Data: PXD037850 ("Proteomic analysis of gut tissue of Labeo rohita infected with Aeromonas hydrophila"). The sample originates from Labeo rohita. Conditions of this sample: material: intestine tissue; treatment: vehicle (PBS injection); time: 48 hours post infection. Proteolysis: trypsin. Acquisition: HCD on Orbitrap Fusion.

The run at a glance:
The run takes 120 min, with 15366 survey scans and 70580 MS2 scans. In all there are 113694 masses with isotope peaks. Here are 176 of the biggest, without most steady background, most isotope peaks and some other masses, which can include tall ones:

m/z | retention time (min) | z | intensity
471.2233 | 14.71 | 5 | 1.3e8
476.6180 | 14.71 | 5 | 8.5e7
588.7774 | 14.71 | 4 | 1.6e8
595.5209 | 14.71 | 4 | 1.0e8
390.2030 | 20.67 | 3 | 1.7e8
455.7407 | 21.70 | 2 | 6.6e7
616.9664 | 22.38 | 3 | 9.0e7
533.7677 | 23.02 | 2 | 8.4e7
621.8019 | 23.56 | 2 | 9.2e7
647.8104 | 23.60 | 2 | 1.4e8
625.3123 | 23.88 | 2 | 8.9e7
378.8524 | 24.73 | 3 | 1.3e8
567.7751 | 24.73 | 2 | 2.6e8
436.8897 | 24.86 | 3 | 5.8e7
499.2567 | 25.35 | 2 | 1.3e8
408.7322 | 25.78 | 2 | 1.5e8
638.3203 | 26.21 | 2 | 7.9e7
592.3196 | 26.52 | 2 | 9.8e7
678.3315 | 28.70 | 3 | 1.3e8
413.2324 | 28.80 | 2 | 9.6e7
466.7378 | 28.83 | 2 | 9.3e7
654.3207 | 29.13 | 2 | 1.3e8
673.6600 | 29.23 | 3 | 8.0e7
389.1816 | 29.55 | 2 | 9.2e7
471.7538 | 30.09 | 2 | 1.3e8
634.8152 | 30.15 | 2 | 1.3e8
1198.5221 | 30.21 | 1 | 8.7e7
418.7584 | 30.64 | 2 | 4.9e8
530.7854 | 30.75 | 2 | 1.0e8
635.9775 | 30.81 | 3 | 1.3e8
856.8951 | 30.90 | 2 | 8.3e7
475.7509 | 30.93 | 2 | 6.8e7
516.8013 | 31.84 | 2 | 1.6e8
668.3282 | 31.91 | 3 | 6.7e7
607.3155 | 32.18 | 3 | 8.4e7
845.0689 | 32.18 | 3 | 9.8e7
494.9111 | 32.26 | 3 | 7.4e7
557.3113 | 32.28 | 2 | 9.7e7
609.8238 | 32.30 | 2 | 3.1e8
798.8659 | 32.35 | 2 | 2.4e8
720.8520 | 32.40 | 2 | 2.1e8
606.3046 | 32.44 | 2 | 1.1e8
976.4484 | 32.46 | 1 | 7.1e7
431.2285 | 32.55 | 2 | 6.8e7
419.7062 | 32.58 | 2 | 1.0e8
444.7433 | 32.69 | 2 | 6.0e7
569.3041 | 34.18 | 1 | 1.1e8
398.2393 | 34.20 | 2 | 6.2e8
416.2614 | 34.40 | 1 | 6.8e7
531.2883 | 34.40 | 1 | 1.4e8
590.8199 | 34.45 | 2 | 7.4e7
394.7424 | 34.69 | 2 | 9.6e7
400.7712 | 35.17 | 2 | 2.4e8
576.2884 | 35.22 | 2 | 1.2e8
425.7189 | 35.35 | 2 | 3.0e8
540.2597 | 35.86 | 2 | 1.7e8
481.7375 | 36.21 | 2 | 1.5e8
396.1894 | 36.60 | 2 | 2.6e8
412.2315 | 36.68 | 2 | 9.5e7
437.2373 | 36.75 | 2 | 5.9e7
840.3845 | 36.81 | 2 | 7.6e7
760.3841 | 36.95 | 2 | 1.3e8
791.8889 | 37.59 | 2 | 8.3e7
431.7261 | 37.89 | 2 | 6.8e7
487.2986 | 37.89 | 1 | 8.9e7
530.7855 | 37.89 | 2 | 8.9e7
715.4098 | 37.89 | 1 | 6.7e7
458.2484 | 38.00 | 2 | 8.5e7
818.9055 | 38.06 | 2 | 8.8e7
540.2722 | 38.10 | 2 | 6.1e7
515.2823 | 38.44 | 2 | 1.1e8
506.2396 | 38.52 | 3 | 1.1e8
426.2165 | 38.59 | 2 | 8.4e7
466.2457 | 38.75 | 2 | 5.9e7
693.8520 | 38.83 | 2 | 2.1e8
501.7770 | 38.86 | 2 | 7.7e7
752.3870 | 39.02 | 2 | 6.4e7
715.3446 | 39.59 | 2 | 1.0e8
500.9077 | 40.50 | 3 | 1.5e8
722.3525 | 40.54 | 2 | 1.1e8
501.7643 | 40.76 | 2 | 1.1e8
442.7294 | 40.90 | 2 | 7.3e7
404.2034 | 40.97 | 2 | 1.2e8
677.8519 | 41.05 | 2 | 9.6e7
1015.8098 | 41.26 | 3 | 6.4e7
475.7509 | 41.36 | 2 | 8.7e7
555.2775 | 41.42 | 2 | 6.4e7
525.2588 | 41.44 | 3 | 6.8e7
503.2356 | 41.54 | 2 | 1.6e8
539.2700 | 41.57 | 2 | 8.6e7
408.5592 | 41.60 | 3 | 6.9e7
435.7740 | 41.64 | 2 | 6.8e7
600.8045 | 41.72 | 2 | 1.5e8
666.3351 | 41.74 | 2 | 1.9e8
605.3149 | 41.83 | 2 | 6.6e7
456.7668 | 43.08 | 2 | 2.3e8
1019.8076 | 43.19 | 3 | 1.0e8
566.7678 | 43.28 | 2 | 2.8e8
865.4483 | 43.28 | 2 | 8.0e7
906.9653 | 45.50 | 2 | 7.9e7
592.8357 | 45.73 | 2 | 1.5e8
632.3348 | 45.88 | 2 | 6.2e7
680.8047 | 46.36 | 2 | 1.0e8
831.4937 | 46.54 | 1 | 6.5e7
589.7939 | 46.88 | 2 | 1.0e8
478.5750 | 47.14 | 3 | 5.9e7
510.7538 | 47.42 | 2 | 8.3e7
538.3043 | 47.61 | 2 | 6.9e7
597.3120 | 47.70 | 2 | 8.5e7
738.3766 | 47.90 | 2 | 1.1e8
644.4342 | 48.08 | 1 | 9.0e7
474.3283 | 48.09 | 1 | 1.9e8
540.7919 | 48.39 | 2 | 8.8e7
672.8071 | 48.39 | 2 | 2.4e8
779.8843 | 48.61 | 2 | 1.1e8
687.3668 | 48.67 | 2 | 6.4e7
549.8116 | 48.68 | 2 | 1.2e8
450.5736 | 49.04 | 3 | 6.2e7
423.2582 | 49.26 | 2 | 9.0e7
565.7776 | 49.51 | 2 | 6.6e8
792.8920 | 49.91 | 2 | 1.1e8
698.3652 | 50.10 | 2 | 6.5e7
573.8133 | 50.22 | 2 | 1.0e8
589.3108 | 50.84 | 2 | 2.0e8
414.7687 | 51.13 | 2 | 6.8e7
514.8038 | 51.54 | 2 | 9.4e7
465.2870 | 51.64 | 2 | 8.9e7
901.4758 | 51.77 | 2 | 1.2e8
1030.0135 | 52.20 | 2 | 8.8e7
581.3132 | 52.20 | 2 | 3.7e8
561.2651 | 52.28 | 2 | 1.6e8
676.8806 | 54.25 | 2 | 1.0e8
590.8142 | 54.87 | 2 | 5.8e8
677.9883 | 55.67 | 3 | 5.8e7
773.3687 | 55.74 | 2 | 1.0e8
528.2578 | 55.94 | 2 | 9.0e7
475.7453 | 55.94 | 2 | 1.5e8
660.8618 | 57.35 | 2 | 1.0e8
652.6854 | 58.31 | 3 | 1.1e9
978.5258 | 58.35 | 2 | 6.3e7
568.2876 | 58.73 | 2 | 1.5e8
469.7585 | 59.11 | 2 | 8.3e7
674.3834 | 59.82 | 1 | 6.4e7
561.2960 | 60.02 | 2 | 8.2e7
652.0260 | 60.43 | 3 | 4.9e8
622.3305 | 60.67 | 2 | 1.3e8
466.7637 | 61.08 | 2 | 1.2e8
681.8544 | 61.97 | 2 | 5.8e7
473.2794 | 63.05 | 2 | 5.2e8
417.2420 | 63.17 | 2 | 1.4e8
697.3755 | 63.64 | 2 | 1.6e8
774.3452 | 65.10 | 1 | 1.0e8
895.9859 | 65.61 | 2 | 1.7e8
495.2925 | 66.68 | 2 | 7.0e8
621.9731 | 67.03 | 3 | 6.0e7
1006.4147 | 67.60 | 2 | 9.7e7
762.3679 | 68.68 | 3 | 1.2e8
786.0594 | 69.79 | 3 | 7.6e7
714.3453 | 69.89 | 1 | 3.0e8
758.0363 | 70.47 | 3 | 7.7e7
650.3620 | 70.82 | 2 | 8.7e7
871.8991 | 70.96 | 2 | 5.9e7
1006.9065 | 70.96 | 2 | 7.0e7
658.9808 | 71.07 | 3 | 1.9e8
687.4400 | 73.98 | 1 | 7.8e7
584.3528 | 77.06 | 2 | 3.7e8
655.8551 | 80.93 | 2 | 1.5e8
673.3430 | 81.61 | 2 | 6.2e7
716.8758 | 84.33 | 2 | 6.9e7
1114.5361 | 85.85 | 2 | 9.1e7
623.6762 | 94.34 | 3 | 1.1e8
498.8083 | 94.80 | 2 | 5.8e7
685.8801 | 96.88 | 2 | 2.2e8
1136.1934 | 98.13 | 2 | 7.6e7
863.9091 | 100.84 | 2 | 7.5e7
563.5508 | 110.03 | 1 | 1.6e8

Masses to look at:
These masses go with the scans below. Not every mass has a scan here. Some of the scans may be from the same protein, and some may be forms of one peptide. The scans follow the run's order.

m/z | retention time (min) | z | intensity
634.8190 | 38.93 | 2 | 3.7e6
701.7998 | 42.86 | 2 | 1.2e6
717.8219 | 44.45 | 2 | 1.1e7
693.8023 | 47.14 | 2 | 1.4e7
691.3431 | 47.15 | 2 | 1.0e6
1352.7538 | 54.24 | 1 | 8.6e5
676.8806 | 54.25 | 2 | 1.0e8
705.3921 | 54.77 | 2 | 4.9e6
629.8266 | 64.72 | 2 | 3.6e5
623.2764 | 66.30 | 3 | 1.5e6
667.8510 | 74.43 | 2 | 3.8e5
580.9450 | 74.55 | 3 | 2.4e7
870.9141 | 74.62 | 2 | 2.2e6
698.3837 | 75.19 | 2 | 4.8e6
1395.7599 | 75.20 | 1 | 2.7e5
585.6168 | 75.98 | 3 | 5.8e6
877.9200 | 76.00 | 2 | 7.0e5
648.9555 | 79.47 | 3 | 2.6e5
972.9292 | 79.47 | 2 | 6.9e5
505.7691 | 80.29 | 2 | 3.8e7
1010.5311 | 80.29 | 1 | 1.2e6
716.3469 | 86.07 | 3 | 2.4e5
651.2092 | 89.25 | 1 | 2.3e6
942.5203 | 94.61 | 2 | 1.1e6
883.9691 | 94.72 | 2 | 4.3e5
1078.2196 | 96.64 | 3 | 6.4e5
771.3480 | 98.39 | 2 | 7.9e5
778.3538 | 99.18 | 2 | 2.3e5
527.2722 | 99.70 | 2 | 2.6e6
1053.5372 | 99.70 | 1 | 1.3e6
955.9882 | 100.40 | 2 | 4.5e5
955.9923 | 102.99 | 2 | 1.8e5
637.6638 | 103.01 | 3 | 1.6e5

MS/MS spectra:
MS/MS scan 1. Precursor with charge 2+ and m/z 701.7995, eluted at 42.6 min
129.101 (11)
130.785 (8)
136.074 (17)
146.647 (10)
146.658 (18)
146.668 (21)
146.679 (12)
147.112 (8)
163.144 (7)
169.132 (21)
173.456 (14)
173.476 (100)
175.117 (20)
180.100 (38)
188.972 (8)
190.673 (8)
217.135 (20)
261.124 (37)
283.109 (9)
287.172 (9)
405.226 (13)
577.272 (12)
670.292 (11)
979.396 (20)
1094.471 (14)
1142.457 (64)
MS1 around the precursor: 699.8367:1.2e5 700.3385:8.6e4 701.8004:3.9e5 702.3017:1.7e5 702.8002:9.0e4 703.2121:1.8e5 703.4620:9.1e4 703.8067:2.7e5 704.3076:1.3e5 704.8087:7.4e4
Peptide: IM[Oxidation]YNQC[Carbamidomethyl]GDVMR 0.99
Protein: Myosin light polypeptide 6-like isoform X2 (ROHU_011726, A0A498LIL1)
Fragment ions: imm Y 136.07, y1 175.12, b2 261.12, y3 405.23, y5 577.27, y8 979.40, y9 1142.46

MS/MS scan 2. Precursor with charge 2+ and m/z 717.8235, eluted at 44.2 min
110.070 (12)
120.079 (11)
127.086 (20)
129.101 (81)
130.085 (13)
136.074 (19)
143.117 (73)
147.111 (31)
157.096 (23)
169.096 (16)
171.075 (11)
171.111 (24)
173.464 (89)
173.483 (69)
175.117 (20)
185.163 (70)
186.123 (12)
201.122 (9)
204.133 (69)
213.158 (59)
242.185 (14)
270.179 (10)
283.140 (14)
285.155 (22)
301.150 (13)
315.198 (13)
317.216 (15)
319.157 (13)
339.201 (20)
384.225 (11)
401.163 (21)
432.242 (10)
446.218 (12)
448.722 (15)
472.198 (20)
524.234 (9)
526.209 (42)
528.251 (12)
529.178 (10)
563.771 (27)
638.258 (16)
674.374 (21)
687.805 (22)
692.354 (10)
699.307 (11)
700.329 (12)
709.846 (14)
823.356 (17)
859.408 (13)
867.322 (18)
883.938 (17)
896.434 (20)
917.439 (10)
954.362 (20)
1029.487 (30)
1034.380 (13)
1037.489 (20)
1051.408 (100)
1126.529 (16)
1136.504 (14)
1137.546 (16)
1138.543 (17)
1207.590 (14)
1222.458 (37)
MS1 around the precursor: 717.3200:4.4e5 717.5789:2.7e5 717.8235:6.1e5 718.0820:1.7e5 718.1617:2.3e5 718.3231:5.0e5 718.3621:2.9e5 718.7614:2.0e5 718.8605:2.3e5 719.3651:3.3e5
Peptide: VLGNPSNDDMNMK 0.99
Protein: Myosin light polypeptide 6-like isoform X2 (ROHU_011726, A0A498LIL1)
Fragment ions: y1-H2O 129.10, y1-NH3 130.09, y1 147.11, a2 185.16, b2 213.16, a3 242.19, b3 270.18, LGN internal 285.16, b4 384.23, y9 2+ 526.21, y5 638.26, y7 867.32, y8 954.36, y9-NH3 1034.38, y9 1051.41, y11 1222.46

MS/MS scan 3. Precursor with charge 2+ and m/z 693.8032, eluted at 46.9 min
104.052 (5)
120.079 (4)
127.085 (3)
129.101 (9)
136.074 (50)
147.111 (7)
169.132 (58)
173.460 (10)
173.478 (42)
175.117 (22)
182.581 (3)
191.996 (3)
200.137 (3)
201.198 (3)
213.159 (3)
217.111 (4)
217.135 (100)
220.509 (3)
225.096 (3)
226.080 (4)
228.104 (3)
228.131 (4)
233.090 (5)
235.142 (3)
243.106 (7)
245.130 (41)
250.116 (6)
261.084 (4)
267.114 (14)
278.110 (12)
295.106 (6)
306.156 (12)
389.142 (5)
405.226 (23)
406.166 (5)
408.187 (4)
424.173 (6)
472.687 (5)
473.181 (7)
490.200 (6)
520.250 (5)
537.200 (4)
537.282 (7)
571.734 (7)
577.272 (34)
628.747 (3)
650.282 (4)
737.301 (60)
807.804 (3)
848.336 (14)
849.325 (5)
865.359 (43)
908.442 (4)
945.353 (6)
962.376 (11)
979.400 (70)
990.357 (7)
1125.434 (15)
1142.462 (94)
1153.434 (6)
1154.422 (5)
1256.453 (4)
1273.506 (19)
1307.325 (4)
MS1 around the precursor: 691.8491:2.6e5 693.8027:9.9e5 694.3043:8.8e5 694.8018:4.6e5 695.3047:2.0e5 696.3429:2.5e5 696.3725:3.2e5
Against scan 1, this peptide measures about 15.99 Da lighter. Shared peaks include scan 1's y1, y3, y5, y8 and y9. Shifted by that mass: that scan's b2 to 245.13.
Peptide: IMYNQC[Carbamidomethyl]GDVMR 0.99
Protein: Myosin light polypeptide 6-like isoform X2 (ROHU_011726, A0A498LIL1)
Fragment ions: imm M 104.05, imm Y 136.07, y1 175.12, a2 217.14, NQ internal 243.11, b2 245.13, YN-CO internal 250.12, MY-CO internal 267.11, YN internal 278.11, MY internal 295.11, y2 306.16, y3 405.23, YNQ internal 406.17, b3 408.19, y7-H2O 2+ 424.17, y8 2+ 490.20, y4 520.25, y9 2+ 571.73, y5 577.27, y10-NH3 2+ 628.75, y6 737.30, y7-NH3 848.34, b7-H2O 849.33, y7 865.36, y8-NH3 962.38, y8 979.40, y9-NH3 1125.43, y9 1142.46, y10 1273.51

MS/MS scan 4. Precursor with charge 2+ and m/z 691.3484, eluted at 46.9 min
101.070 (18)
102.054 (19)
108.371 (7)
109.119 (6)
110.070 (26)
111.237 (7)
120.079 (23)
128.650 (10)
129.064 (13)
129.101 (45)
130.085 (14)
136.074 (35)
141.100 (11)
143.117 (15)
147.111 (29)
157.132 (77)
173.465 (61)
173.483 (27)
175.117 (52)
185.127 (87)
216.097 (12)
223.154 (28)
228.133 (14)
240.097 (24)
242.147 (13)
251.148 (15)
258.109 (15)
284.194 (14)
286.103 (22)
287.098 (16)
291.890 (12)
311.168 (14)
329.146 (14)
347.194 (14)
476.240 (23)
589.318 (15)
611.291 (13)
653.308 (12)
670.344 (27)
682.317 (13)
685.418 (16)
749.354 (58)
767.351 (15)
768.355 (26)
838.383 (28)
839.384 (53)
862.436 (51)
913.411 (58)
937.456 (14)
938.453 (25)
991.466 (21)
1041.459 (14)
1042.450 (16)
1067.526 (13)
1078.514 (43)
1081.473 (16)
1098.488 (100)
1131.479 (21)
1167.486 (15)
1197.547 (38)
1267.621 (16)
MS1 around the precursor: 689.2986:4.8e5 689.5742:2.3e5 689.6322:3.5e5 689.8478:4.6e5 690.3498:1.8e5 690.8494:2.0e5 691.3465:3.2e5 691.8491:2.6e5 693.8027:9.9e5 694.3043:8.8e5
Peptide: ALVGQSNTYMAAR 0.99
Protein: Cysteine--tRNA ligase, cytoplasmic (H4Q32_001554, A0ABQ8MIE9)
Fragment ions: imm Q 101.07, imm Y 136.07, a2 157.13, y1 175.12, b2 185.13, b3 284.19, y5 611.29, b7 670.34, y8 913.41, y9 1041.46, y10 1098.49, y11 1197.55

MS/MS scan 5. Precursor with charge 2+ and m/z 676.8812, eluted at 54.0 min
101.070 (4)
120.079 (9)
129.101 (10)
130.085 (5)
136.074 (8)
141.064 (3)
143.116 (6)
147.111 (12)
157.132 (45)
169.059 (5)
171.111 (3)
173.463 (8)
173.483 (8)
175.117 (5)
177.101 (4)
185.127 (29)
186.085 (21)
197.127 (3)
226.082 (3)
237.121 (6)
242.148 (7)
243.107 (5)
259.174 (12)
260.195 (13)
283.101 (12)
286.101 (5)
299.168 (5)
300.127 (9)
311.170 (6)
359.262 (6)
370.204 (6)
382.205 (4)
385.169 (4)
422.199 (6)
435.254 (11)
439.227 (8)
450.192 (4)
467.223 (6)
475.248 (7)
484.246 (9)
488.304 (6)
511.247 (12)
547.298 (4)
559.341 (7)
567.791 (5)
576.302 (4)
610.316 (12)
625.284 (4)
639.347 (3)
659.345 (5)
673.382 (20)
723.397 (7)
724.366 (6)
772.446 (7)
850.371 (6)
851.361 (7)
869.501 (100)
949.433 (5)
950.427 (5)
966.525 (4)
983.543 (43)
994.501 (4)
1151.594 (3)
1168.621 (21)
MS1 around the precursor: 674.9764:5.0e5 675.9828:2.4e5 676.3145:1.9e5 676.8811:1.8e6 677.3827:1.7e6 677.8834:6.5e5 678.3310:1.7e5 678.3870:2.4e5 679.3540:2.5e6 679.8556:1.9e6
Peptide: ALGQNPVNAEVLK 0.99
Protein: Myosin light polypeptide 6-like isoform X2 (ROHU_011726, A0A498LIL1)
Fragment ions: imm Q 101.07, y1-H2O 129.10, y1-NH3 130.09, LG-CO internal 143.12, y1 147.11, a2 157.13, LG internal 171.11, b2 185.13, GQ internal 186.09, PV internal 197.13, b3 242.15, QN internal 243.11, y2 260.20, LGQ internal 299.17, GQN internal 300.13, NPV internal 311.17, y3 359.26, b4 370.20, PVNA internal 382.21, y8 2+ 435.25, QNPV internal 439.23, b5-NH3 467.22, b5 484.25, y4 488.30, PVNAE internal 511.25, y10-H2O 2+ 547.30, y5 559.34, y11-NH3 2+ 576.30, PVNAEV internal 610.32, y6 673.38, y7 772.45, y8 869.50, y9-NH3 966.53, y9 983.54, y11-NH3 1151.59, y11 1168.62

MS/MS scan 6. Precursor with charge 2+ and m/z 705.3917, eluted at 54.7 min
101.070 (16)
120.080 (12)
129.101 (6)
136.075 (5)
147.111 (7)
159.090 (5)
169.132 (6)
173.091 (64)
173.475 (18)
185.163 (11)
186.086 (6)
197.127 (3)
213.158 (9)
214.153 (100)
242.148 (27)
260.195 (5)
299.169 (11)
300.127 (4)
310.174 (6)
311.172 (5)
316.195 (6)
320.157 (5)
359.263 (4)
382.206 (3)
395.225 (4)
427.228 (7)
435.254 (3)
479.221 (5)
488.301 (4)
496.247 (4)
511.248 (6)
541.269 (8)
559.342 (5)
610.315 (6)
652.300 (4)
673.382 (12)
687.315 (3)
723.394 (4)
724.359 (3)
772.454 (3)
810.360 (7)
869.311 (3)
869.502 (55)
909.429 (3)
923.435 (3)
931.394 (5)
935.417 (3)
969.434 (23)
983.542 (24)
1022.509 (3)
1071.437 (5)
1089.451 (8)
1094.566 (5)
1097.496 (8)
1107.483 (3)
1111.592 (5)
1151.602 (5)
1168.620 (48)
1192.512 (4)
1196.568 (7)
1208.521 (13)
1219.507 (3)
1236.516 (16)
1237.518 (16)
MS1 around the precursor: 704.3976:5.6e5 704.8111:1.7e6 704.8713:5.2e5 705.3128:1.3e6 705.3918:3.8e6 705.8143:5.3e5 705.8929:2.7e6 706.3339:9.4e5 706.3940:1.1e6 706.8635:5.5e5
Compared with scan 5, the neutral mass is about 57.02 Da heavier. Shared peaks include that scan's y4, y5, y6, y7, y8, y8 2+, y9 and y11. Shifted by that mass: that scan's b2 to 242.15, b3 to 299.17, b4 to 427.23, b5 to 541.27.
Peptide: [Carbamidomethyl]-ALGQNPVNAEVLK 0.65 / another sequence or form 0.35
Protein: Myosin light polypeptide 6-like isoform X2 (ROHU_011726, A0A498LIL1), if the peptide is right
Fragment ions: a1 101.07, y1-H2O 129.10, y1 147.11, PV-CO internal 169.13, VL-CO internal 185.16, GQ internal 186.09, PV internal 197.13, VL internal 213.16, a2 214.15, b2 242.15, y2 260.20, b3 299.17, GQN internal 300.13, y3 359.26, PVNA internal 382.21, b4 427.23, y8 2+ 435.25, y4 488.30, PVNAE internal 511.25, b5 541.27, y5 559.34, PVNAEV internal 610.32, y6 673.38, y7 772.45, y8 869.50, y9 983.54, y10-NH3 1094.57, y10 1111.59, y11-NH3 1151.60, y11 1168.62

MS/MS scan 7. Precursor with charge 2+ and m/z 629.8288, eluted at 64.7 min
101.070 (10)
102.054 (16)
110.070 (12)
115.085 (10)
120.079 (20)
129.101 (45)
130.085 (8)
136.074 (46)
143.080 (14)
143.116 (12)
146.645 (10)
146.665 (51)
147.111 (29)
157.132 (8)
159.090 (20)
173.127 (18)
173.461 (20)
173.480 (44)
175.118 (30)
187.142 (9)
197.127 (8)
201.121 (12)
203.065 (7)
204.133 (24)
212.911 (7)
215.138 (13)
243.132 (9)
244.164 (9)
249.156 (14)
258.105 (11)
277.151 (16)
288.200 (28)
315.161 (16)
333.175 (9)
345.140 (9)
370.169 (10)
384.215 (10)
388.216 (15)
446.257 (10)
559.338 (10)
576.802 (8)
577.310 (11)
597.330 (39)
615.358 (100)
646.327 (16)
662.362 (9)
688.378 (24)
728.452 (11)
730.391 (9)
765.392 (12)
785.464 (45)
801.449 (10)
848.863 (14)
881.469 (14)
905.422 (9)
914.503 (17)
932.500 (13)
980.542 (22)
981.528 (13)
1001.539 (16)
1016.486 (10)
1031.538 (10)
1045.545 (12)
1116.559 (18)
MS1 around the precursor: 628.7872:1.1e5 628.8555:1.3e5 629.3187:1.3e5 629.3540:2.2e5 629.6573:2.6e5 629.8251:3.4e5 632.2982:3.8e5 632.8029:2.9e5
Peptide: AADSEGIPLVMR 0.99
Protein: Prothrombin (ROHU_026980, A0A498MAL1)
Fragment ions: imm E 102.05, a2 115.09, b2 143.08, y1 175.12, b3 258.11, b4 345.14, y5 615.36, y6 728.45, y7 785.46, y8 914.50, y9 1001.54, y10 1116.56
Apparently also in the isolation window: WDTEDKVSHVSTGGGASLELLEGK/4 at m/z 629.56, with y1 147.11, y2 204.13, y3 333.18, y4 446.26, y5 559.34, y6 688.38

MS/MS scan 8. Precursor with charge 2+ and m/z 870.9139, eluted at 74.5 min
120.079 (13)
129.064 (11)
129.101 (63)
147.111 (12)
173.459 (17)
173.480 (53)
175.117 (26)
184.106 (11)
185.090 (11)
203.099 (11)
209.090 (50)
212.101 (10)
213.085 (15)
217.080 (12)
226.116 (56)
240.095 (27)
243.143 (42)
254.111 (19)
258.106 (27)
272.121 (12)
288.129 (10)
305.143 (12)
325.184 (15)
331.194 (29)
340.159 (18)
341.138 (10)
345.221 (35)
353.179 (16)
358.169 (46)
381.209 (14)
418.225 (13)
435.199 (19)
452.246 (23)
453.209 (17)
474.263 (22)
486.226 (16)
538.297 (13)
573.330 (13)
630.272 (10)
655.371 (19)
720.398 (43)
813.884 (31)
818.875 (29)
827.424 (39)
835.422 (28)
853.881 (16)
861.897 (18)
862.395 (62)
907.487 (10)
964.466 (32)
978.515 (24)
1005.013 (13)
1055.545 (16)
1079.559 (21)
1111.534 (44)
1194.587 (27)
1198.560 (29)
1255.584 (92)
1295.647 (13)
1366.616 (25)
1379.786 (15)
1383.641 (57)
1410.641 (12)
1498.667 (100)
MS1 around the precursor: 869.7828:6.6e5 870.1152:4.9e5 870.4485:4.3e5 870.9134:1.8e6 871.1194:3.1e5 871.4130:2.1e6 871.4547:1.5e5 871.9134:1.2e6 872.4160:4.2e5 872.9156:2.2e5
Peptide: NKDQGSFEDFVEGLR 0.99
Protein: Myosin light polypeptide 6-like isoform X2 (ROHU_011726, A0A498LIL1)
Fragment ions: imm F 120.08, y1 175.12, b2-NH3 226.12, b2 243.14, b3-H2O 340.16, b3-NH3 341.14, y3 345.22, b3 358.17, y4 474.26, b4 486.23, y5 573.33, b6 630.27, y6 720.40, y14 2+ 813.88, y7 835.42, parent-H2O 2+ 861.90, parent-NH3 2+ 862.40, y8 964.47, y9 1111.53, y10 1198.56, y11 1255.58, y12-NH3 1366.62, y12 1383.64, y13 1498.67

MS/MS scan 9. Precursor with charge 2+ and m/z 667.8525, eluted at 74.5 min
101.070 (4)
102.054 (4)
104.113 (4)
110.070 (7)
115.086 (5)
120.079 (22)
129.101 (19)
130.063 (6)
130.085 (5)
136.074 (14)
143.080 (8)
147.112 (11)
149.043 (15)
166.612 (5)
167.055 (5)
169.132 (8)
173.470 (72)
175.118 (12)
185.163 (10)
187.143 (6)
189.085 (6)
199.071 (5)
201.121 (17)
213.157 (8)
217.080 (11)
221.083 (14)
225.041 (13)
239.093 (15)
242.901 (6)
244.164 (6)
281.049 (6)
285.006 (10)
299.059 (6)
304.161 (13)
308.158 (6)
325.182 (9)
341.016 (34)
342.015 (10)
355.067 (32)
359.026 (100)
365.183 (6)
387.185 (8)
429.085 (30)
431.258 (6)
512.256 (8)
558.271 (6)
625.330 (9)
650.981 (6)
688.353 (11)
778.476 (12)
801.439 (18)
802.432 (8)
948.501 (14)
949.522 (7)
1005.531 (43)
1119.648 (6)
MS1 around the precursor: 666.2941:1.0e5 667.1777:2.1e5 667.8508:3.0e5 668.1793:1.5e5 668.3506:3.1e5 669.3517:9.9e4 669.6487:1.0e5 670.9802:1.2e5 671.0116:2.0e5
Peptide: DTIGFLQENGLK 0.99
Protein: Prothrombin (ROHU_026980, A0A498MAL1)
Fragment ions: imm Q 101.07, imm E 102.05, imm F 120.08, y1-H2O 129.10, y1-NH3 130.09, y1 147.11, a2 189.09, b2-H2O 199.07, b2 217.08, b4 387.19, y4 431.26, y6 688.35, y7 801.44, y8 948.50, y9 1005.53

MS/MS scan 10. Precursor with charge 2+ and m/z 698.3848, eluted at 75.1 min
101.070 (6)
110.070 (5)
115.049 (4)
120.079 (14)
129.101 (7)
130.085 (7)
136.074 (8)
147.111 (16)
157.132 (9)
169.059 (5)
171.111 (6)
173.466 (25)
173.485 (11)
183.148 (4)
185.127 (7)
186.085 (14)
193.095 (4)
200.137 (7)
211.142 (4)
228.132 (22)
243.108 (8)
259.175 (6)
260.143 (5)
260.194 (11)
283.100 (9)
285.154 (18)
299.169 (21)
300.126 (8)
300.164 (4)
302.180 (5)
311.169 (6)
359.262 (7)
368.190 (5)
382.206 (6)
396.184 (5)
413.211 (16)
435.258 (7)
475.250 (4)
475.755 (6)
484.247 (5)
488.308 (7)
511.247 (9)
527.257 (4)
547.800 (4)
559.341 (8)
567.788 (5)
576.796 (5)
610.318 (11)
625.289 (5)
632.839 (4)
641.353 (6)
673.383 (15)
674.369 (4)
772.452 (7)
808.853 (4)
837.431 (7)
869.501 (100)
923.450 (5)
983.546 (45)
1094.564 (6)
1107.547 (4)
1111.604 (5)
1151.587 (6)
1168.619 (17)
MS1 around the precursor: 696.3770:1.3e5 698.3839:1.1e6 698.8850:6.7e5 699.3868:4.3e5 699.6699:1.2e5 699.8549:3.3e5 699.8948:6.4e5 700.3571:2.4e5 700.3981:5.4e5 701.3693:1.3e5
Compared with scan 5, this peptide measures about 43.01 Da heavier. The peaks in common include scan 5's y4, y5, y6, y7, y8, y8 2+, y9 and y11. Moved by the same mass: scan 5's b2 to 228.13, b3 to 285.15, b4 to 413.21, b5 to 527.26.
Peptide: [Carbamyl]-ALGQNPVNAEVLK 0.85 / another sequence or form 0.15
Protein: Myosin light polypeptide 6-like isoform X2 (ROHU_011726, A0A498LIL1)
Fragment ions: imm Q 101.07, b1 115.05, y1-H2O 129.10, y1-NH3 130.09, y1 147.11, LG internal 171.11, GQ internal 186.09, a2 200.14, b2 228.13, QN internal 243.11, y2 260.19, b3 285.15, LGQ internal 299.17, GQN internal 300.13, NPV internal 311.17, y3 359.26, PVNA internal 382.21, b4-NH3 396.18, b4 413.21, y8 2+ 435.26, y4 488.31, PVNAE internal 511.25, b5 527.26, y5 559.34, PVNAEV internal 610.32, y12-NH3 2+ 632.84, y12 2+ 641.35, y6 673.38, y7 772.45, y8 869.50, y9 983.55, y10-NH3 1094.56, y10 1111.60, y11-NH3 1151.59, y11 1168.62

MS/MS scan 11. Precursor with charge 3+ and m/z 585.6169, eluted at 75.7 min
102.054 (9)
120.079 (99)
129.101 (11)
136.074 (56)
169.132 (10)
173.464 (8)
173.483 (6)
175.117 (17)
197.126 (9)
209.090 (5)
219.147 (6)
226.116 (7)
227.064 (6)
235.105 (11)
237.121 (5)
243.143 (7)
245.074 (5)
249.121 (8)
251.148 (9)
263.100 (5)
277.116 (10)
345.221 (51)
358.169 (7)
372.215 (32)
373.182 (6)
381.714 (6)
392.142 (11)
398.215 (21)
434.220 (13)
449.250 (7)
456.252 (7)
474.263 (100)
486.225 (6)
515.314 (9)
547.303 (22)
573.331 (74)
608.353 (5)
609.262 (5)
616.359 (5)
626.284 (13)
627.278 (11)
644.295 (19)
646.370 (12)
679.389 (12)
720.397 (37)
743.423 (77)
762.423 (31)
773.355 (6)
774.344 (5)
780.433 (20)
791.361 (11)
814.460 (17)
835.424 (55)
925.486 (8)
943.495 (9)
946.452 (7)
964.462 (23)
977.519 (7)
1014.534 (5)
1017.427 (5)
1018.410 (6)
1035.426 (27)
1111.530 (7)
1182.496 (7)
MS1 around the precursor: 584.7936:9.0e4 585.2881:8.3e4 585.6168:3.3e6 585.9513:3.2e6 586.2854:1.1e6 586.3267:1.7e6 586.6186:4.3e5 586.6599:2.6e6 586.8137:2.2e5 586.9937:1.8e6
Peptide: NKDQGTFEDFVEGLR 0.99
Protein: a variant or close relative of Myosin light polypeptide 6-like isoform X2 (ROHU_011726, A0A498LIL1)
Fragment ions: imm E 102.05, imm F 120.08, y1 175.12, b2-NH3 226.12, ED-H2O internal 227.06, b4-NH3 2+ 235.11, b2 243.14, ED internal 245.07, TF internal 249.12, DF internal 263.10, FE internal 277.12, y3 345.22, b3 358.17, FED internal 392.14, y4-H2O 456.25, y4 474.26, b4 486.23, y5 573.33, b6-H2O 626.28, b6 644.30, y6 720.40, b7-H2O 773.36, b7 791.36, y7 835.42, y8-H2O 946.45, y8 964.46, b9-NH3 1018.41, b9 1035.43, y9 1111.53, b10 1182.50
Apparently also in the isolation window: IHFPLATYAPVISAEK/3 at m/z 586.33, with b2 251.15, b3 398.22, y4 434.22, y5 547.30, b5 608.35, y6 646.37, b6 679.39, y7 743.42, b7 780.43, y8 814.46, b8 943.50, y9 977.52, b9 1014.53

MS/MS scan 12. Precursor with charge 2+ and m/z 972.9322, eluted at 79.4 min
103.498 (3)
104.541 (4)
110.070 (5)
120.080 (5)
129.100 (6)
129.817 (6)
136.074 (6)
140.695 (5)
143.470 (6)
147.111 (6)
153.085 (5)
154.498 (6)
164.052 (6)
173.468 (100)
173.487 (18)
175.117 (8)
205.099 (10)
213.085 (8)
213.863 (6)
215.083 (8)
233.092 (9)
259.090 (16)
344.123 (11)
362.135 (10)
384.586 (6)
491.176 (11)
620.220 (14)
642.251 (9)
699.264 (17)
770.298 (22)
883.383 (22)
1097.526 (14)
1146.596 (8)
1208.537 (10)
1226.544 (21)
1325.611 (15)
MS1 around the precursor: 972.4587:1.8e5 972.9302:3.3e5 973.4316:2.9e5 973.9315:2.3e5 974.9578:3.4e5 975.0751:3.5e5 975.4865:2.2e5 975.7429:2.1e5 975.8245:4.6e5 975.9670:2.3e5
Peptide: MTEEEVETLLAGHEDANG 0.99
Protein: Myosin light polypeptide 6-like isoform X2 (ROHU_011726, A0A498LIL1)
Fragment ions: imm H 110.07, a2 205.10, b2-H2O 215.08, b2 233.09, EE internal 259.09, b3-H2O 344.12, b3 362.14, b4 491.18, b5 620.22, y6 642.25, y7 699.26, y8 770.30, y9 883.38, y11 1097.53, y12-H2O 1208.54, y12 1226.54, y13 1325.61

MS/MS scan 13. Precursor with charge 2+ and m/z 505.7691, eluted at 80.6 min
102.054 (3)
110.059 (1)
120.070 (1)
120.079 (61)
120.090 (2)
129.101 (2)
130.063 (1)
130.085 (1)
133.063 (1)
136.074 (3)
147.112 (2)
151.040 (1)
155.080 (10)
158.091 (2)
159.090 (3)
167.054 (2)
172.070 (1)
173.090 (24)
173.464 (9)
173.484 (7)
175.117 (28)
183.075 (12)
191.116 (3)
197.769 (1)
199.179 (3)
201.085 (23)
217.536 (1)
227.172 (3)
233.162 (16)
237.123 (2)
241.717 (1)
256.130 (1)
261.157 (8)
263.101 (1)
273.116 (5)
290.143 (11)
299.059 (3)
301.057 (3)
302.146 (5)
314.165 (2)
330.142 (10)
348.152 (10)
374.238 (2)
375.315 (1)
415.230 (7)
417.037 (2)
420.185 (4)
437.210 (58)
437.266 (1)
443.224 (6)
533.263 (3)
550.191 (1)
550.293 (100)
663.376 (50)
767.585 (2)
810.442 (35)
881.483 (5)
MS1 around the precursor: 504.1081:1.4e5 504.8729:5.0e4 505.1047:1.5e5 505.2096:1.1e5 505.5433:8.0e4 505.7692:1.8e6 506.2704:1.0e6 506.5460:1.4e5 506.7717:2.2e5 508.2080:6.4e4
Peptide: EAFLLFDR 0.99
Protein: Myosin light polypeptide 6-like isoform X2 (ROHU_011726, A0A498LIL1)
Fragment ions: a1 102.05, imm F 120.08, y1-NH3 158.09, a2 173.09, y1 175.12, b2-H2O 183.08, LL-CO internal 199.18, b2 201.09, LL internal 227.17, FL-CO internal 233.16, FL internal 261.16, FD internal 263.10, y2-NH3 273.12, y2 290.14, b3-H2O 330.14, b3 348.15, FLL internal 374.24, y3-NH3 420.19, y3 437.21, b4-H2O 443.22, y4-NH3 533.26, y4 550.29, y5 663.38, y6 810.44, y7 881.48

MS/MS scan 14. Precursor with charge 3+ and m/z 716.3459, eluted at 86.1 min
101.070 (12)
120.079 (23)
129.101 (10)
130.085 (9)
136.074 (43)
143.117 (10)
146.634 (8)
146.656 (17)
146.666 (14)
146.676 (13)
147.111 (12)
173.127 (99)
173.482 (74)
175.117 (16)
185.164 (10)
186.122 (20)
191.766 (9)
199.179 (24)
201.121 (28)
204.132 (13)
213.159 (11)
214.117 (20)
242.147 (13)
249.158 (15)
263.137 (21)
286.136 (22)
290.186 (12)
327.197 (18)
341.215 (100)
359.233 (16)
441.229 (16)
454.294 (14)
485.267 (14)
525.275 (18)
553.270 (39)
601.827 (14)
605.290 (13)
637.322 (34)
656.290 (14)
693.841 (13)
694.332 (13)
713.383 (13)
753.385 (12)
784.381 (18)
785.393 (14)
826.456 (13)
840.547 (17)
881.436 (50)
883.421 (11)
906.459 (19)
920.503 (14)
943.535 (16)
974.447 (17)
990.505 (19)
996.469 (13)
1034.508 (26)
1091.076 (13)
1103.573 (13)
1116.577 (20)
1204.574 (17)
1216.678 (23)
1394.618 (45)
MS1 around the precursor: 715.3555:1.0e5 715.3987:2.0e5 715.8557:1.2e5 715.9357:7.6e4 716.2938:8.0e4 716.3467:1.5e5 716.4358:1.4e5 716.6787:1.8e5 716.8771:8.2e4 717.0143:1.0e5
Peptide: SLGGTSHLPWDDPFYDIAR 0.90
Protein: Prothrombin (ROHU_026980, A0A498MAL1)
Fragment ions: imm F 120.08, imm Y 136.07, a2 173.13, y1 175.12, b2 201.12, y3 359.23, y7 2+ 441.23, y5 637.32, b8 753.39, y6 784.38, y7 881.44, y8 996.47, y11 1394.62

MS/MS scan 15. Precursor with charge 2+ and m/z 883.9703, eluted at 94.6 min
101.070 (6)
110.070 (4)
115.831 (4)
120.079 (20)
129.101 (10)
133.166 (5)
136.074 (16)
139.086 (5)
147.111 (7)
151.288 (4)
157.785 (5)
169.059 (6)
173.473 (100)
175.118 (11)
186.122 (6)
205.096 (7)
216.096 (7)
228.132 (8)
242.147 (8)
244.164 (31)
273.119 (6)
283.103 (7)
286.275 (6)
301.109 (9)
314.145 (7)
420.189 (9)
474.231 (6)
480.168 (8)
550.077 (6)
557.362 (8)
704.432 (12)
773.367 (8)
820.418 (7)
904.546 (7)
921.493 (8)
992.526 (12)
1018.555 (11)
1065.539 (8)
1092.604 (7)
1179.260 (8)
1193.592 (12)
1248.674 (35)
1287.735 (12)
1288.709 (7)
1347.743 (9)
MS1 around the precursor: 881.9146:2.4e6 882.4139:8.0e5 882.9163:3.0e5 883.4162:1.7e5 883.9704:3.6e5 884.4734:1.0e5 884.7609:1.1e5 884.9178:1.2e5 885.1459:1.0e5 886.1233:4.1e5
Peptide: FGSQVTENSIFSLLPK 0.99
Protein: Cysteine--tRNA ligase, cytoplasmic (H4Q32_001554, A0ABQ8MIE9)
Fragment ions: imm Q 101.07, imm F 120.08, y1-H2O 129.10, y1 147.11, b2 205.10, y2 244.16, GSQ internal 273.12, b4 420.19, y5 557.36, y6 704.43, y8 904.55, y11 1248.67, y12 1347.74

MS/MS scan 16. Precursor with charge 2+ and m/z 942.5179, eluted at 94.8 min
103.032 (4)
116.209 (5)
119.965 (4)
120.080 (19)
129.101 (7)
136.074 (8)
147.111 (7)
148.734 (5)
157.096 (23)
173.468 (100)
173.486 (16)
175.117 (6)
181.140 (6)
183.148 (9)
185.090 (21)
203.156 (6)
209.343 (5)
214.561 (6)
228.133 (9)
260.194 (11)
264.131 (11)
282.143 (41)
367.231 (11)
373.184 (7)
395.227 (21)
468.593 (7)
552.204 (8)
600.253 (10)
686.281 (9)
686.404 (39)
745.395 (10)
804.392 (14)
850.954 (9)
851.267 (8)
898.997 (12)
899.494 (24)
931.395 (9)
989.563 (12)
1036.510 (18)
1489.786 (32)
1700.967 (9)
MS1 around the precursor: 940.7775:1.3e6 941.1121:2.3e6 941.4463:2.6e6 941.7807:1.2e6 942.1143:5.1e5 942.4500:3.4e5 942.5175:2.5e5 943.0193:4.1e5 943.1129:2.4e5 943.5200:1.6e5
Peptide: SPPLPFQQFGVPLSELK 0.99
Protein: Prothrombin (ROHU_026980, A0A498MAL1)
Fragment ions: imm F 120.08, y1-H2O 129.10, y1 147.11, a2 157.10, b2 185.09, y2 260.19, b3-H2O 264.13, b3 282.14, a4 367.23, PFQ internal 373.18, b4 395.23, y6 686.40, y13 2+ 745.40, y16 2+ 899.00, y16 2+ isotope 899.49, y9 989.56, y13 1489.79

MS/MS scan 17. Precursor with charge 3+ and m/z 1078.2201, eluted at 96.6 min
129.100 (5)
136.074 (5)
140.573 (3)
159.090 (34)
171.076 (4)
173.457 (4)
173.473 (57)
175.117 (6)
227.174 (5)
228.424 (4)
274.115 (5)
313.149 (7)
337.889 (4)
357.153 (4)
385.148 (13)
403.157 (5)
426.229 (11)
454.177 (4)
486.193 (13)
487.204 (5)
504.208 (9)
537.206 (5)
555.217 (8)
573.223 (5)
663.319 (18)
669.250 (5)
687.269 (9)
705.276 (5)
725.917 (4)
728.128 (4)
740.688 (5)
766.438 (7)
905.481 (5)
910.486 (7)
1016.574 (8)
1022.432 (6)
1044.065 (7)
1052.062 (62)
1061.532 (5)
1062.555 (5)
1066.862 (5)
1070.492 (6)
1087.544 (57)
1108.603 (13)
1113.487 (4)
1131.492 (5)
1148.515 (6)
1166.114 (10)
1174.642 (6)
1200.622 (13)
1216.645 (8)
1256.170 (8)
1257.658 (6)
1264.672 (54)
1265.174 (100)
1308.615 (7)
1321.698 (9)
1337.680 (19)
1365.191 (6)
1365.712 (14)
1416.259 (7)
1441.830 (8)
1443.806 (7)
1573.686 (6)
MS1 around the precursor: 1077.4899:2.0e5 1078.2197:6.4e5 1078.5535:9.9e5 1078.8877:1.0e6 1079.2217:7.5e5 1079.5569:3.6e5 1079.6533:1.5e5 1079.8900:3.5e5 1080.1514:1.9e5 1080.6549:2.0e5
Peptide: ESWTSNPTNLPSVLQQIHLPIVDQSIC[Carbamidomethyl]R 0.90
Protein: Prothrombin (ROHU_026980, A0A498MAL1)
Fragment ions: imm W 159.09, y1 175.12, SW internal 274.12, NPT internal 313.15, b3-H2O 385.15, b3 403.16, PTNL internal 426.23, b4-H2O 486.19, b4 504.21, b5-H2O 573.22, y5 663.32, b6-H2O 687.27, b6 705.28, y15 2+ 910.49, y18 2+ 1052.06, y9 1087.54, y19 2+ 1108.60, y10 1200.62, y22-NH3 2+ 1256.17, y22 2+ 1264.67, y22 2+ isotope 1265.17, y23 2+ 1321.70, y11 1337.68

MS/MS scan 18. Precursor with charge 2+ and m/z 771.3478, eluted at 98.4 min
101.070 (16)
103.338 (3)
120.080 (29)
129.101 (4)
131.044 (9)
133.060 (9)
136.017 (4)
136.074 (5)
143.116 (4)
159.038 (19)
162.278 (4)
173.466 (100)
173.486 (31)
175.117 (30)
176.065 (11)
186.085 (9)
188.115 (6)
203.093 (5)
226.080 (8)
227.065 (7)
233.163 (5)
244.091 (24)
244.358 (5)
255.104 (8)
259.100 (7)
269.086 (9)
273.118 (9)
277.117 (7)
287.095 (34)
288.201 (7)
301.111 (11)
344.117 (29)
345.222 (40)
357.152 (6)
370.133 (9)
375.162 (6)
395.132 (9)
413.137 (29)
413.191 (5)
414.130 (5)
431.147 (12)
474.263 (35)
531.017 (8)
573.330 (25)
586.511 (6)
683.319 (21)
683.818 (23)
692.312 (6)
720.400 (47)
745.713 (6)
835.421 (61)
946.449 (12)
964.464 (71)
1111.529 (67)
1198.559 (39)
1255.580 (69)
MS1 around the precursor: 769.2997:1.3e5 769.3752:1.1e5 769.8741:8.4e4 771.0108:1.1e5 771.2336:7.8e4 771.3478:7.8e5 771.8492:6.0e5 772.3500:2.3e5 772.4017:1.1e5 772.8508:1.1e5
Compared with scan 8, the neutral mass is about 199.13 Da lighter. The peaks in common include scan 8's y4, y5, y6, y7, y8, y9, y10 and y11. Shifted by that mass: scan 8's b3 to 159.04 (b1 here), b4 to 287.10 (b2 here), b6 to 431.15 (b4 here).
Peptide: [Carbamyl]-DQGSFEDFVEGLR 0.90
Protein: Myosin light polypeptide 6-like isoform X2 (ROHU_011726, A0A498LIL1)
Fragment ions: imm Q 101.07, imm F 120.08, a1 131.04, b1 159.04, y1 175.12, QG internal 186.09, QGS-H2O internal 255.10, a2 259.10, b2-H2O 269.09, QGS internal 273.12, FE internal 277.12, b2 287.10, y2 288.20, b3 344.12, y3 345.22, b4-H2O 413.14, b4 431.15, y4 474.26, y5 573.33, y12-H2O 2+ 683.32, y12-NH3 2+ 683.82, y6 720.40, y7 835.42, y8-H2O 946.45, y8 964.46, y9 1111.53, y10 1198.56, y11 1255.58

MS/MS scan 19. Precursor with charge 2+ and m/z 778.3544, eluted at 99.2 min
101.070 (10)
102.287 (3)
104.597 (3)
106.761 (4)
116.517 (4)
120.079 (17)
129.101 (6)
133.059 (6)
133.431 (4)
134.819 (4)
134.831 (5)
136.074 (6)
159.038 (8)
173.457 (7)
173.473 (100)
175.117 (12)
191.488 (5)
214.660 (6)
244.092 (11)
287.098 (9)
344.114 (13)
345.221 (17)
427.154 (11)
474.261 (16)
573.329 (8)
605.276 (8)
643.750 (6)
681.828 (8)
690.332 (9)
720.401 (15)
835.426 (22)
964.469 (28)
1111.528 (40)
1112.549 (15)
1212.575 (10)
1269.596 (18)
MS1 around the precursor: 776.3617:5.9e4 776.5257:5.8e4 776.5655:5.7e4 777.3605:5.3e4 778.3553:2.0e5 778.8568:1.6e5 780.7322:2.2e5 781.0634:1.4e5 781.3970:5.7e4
Against scan 11, this peptide measures about 199.13 Da lighter. The peaks in common include that scan's y1, y3, y4, y5, y6, y7, y8 and y9. Shifted by that mass: that scan's b3 to 159.04 (b1 here), b4 to 287.10 (b2 here).
Peptide: [Carbamyl]-DQGTFEDFVEGLR 0.90
Protein: a variant or close relative of Myosin light polypeptide 6-like isoform X2 (ROHU_011726, A0A498LIL1)
Fragment ions: imm Q 101.07, imm F 120.08, b1 159.04, y1 175.12, b2 287.10, b3 344.11, y3 345.22, b4-H2O 427.15, y4 474.26, y5 573.33, y12-H2O 2+ 690.33, y6 720.40, y7 835.43, y8 964.47, y9 1111.53, y10 1212.58, y11 1269.60

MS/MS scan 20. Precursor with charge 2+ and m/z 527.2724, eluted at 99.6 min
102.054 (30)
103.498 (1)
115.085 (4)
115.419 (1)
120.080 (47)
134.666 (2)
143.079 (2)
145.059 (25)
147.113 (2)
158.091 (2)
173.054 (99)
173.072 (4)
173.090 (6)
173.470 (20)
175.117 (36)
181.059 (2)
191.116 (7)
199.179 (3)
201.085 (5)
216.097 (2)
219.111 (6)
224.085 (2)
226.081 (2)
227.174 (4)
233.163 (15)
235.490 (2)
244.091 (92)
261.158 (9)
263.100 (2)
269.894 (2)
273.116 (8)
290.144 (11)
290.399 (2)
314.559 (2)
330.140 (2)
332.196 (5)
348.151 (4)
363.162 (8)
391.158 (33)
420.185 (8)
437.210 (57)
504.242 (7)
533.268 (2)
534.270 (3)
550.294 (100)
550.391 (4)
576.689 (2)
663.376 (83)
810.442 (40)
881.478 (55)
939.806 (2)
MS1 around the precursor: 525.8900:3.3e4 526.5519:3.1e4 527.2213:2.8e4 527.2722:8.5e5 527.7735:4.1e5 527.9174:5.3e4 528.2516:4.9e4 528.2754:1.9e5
Compared with scan 13, the neutral mass is about 43.01 Da heavier. Recurring here: that scan's y1, y2, y3, y4, y5, y6 and y7. Moved by the same mass: scan 13's b2 to 244.09, b3 to 391.16.
Peptide: [Carbamyl]-EAFLLFDR 0.90
Protein: Myosin light polypeptide 6-like isoform X2 (ROHU_011726, A0A498LIL1)
Fragment ions: imm E 102.05, imm F 120.08, a1 145.06, y1-NH3 158.09, b1 173.05, y1 175.12, AF-CO internal 191.12, LL-CO internal 199.18, a2 216.10, AF internal 219.11, b2-H2O 226.08, LL internal 227.17, FL-CO internal 233.16, b2 244.09, FL internal 261.16, FD internal 263.10, y2-NH3 273.12, y2 290.14, AFL internal 332.20, a3 363.16, b3 391.16, y3-NH3 420.19, y3 437.21, b4 504.24, y4-NH3 533.27, y4 550.29, y5 663.38, y6 810.44, y7 881.48

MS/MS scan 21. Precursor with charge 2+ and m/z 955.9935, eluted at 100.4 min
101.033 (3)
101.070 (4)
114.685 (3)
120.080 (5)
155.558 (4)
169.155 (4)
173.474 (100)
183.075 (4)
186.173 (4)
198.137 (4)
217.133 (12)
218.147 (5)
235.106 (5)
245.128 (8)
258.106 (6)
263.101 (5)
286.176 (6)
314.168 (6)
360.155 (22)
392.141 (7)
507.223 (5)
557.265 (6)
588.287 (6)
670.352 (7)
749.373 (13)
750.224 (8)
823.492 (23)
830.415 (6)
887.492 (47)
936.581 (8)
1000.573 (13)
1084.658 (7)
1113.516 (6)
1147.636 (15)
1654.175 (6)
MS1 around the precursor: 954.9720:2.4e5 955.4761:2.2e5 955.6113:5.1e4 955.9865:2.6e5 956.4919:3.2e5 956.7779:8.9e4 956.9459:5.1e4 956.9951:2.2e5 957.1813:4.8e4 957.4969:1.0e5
Peptide: MLDFEQFLPM[Oxidation]LQAIAK 0.90
Protein: Myosin light polypeptide 6-like isoform X2 (ROHU_011726, A0A498LIL1)
Fragment ions: imm Q 101.07, imm F 120.08, a2 217.13, y2 218.15, b2 245.13, b3 360.16, DFE internal 392.14, b4 507.22, PM[Oxidation]LQA internal 557.27, PM[Oxidation]LQAI internal 670.35, y8-CH4SO 823.49, y8 887.49, y9-CH4SO 936.58, y9 1000.57, y10 1147.64

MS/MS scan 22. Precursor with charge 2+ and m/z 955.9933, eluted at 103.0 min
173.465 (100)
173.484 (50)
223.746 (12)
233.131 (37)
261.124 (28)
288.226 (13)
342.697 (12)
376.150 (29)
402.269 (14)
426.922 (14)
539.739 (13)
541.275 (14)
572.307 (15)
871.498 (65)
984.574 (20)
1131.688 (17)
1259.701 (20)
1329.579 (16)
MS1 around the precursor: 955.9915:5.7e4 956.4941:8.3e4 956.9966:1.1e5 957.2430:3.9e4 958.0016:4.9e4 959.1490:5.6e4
Peptide: M[Oxidation]LDFEQFLPMLQAIAK 0.90
Protein: Myosin light polypeptide 6-like isoform X2 (ROHU_011726, A0A498LIL1)
Fragment ions: a2 233.13, b2 261.12, b3 376.15, y4 402.27, PMLQA internal 541.28, y8 871.50, y9 984.57, y11 1259.70

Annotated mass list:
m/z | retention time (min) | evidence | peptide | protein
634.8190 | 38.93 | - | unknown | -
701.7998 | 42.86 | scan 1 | IM[Oxidation]YNQC[Carbamidomethyl]GDVMR | Myosin light polypeptide 6-like isoform X2 (A0A498LIL1)
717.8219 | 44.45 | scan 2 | VLGNPSNDDMNMK | Myosin light polypeptide 6-like isoform X2 (A0A498LIL1)
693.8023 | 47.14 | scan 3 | IMYNQC[Carbamidomethyl]GDVMR | Myosin light polypeptide 6-like isoform X2 (A0A498LIL1)
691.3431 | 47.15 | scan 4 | ALVGQSNTYMAAR | Cysteine--tRNA ligase, cytoplasmic (A0ABQ8MIE9)
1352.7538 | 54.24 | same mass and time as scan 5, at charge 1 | ALGQNPVNAEVLK | Myosin light polypeptide 6-like isoform X2 (A0A498LIL1)
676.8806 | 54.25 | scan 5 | ALGQNPVNAEVLK | Myosin light polypeptide 6-like isoform X2 (A0A498LIL1)
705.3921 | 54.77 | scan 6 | [Carbamidomethyl]-ALGQNPVNAEVLK (uncertain) | Myosin light polypeptide 6-like isoform X2 (A0A498LIL1), if the peptide is right
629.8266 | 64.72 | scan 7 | AADSEGIPLVMR | Prothrombin (A0A498MAL1)
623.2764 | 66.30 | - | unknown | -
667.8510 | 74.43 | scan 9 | DTIGFLQENGLK | Prothrombin (A0A498MAL1)
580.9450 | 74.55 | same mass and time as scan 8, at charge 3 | NKDQGSFEDFVEGLR | Myosin light polypeptide 6-like isoform X2 (A0A498LIL1)
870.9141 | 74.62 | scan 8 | NKDQGSFEDFVEGLR | Myosin light polypeptide 6-like isoform X2 (A0A498LIL1)
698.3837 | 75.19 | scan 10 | [Carbamyl]-ALGQNPVNAEVLK | Myosin light polypeptide 6-like isoform X2 (A0A498LIL1)
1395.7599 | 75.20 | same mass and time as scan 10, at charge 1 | [Carbamyl]-ALGQNPVNAEVLK | Myosin light polypeptide 6-like isoform X2 (A0A498LIL1)
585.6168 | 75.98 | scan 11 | NKDQGTFEDFVEGLR | a variant or close relative of Myosin light polypeptide 6-like isoform X2 (A0A498LIL1)
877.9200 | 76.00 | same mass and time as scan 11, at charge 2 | NKDQGTFEDFVEGLR | a variant or close relative of Myosin light polypeptide 6-like isoform X2 (A0A498LIL1)
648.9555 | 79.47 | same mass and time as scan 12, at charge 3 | MTEEEVETLLAGHEDANG | Myosin light polypeptide 6-like isoform X2 (A0A498LIL1)
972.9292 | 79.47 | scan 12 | MTEEEVETLLAGHEDANG | Myosin light polypeptide 6-like isoform X2 (A0A498LIL1)
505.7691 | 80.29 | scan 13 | EAFLLFDR | Myosin light polypeptide 6-like isoform X2 (A0A498LIL1)
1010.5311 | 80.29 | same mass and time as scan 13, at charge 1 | EAFLLFDR | Myosin light polypeptide 6-like isoform X2 (A0A498LIL1)
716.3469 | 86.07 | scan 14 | SLGGTSHLPWDDPFYDIAR | Prothrombin (A0A498MAL1)
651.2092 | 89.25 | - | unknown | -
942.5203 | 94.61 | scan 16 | SPPLPFQQFGVPLSELK | Prothrombin (A0A498MAL1)
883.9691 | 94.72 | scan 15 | FGSQVTENSIFSLLPK | Cysteine--tRNA ligase, cytoplasmic (A0ABQ8MIE9)
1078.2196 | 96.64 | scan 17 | ESWTSNPTNLPSVLQQIHLPIVDQSIC[Carbamidomethyl]R | Prothrombin (A0A498MAL1)
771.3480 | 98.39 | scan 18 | [Carbamyl]-DQGSFEDFVEGLR | Myosin light polypeptide 6-like isoform X2 (A0A498LIL1)
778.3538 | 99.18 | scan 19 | [Carbamyl]-DQGTFEDFVEGLR | a variant or close relative of Myosin light polypeptide 6-like isoform X2 (A0A498LIL1)
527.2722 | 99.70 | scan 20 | [Carbamyl]-EAFLLFDR | Myosin light polypeptide 6-like isoform X2 (A0A498LIL1)
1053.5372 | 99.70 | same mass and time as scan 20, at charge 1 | [Carbamyl]-EAFLLFDR | Myosin light polypeptide 6-like isoform X2 (A0A498LIL1)
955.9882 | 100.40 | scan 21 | MLDFEQFLPM[Oxidation]LQAIAK | Myosin light polypeptide 6-like isoform X2 (A0A498LIL1)
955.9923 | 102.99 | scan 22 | M[Oxidation]LDFEQFLPMLQAIAK | Myosin light polypeptide 6-like isoform X2 (A0A498LIL1)
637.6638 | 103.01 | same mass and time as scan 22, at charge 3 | M[Oxidation]LDFEQFLPMLQAIAK | Myosin light polypeptide 6-like isoform X2 (A0A498LIL1)

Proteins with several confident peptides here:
- Scans 1, 2, 3, 5, 8, 10, 11, 12, 13, 18, 19, 20, 21 and 22: 10 peptides of Myosin light polypeptide 6-like isoform X2 (ROHU_011726, A0A498LIL1) or of its close relatives. Scan 6 may belong here too.
- Scans 4 and 15: 2 peptides of Cysteine--tRNA ligase, cytoplasmic (H4Q32_001554, A0ABQ8MIE9). These scans cover residues 280-295 and 598-610 of its 824 residues.
- Scans 7, 9, 14, 16 and 17: 5 peptides of Prothrombin (ROHU_026980, A0A498MAL1). These scans cover residues 430-457, 549-567, 733-749 and 752-775 of its 932 residues.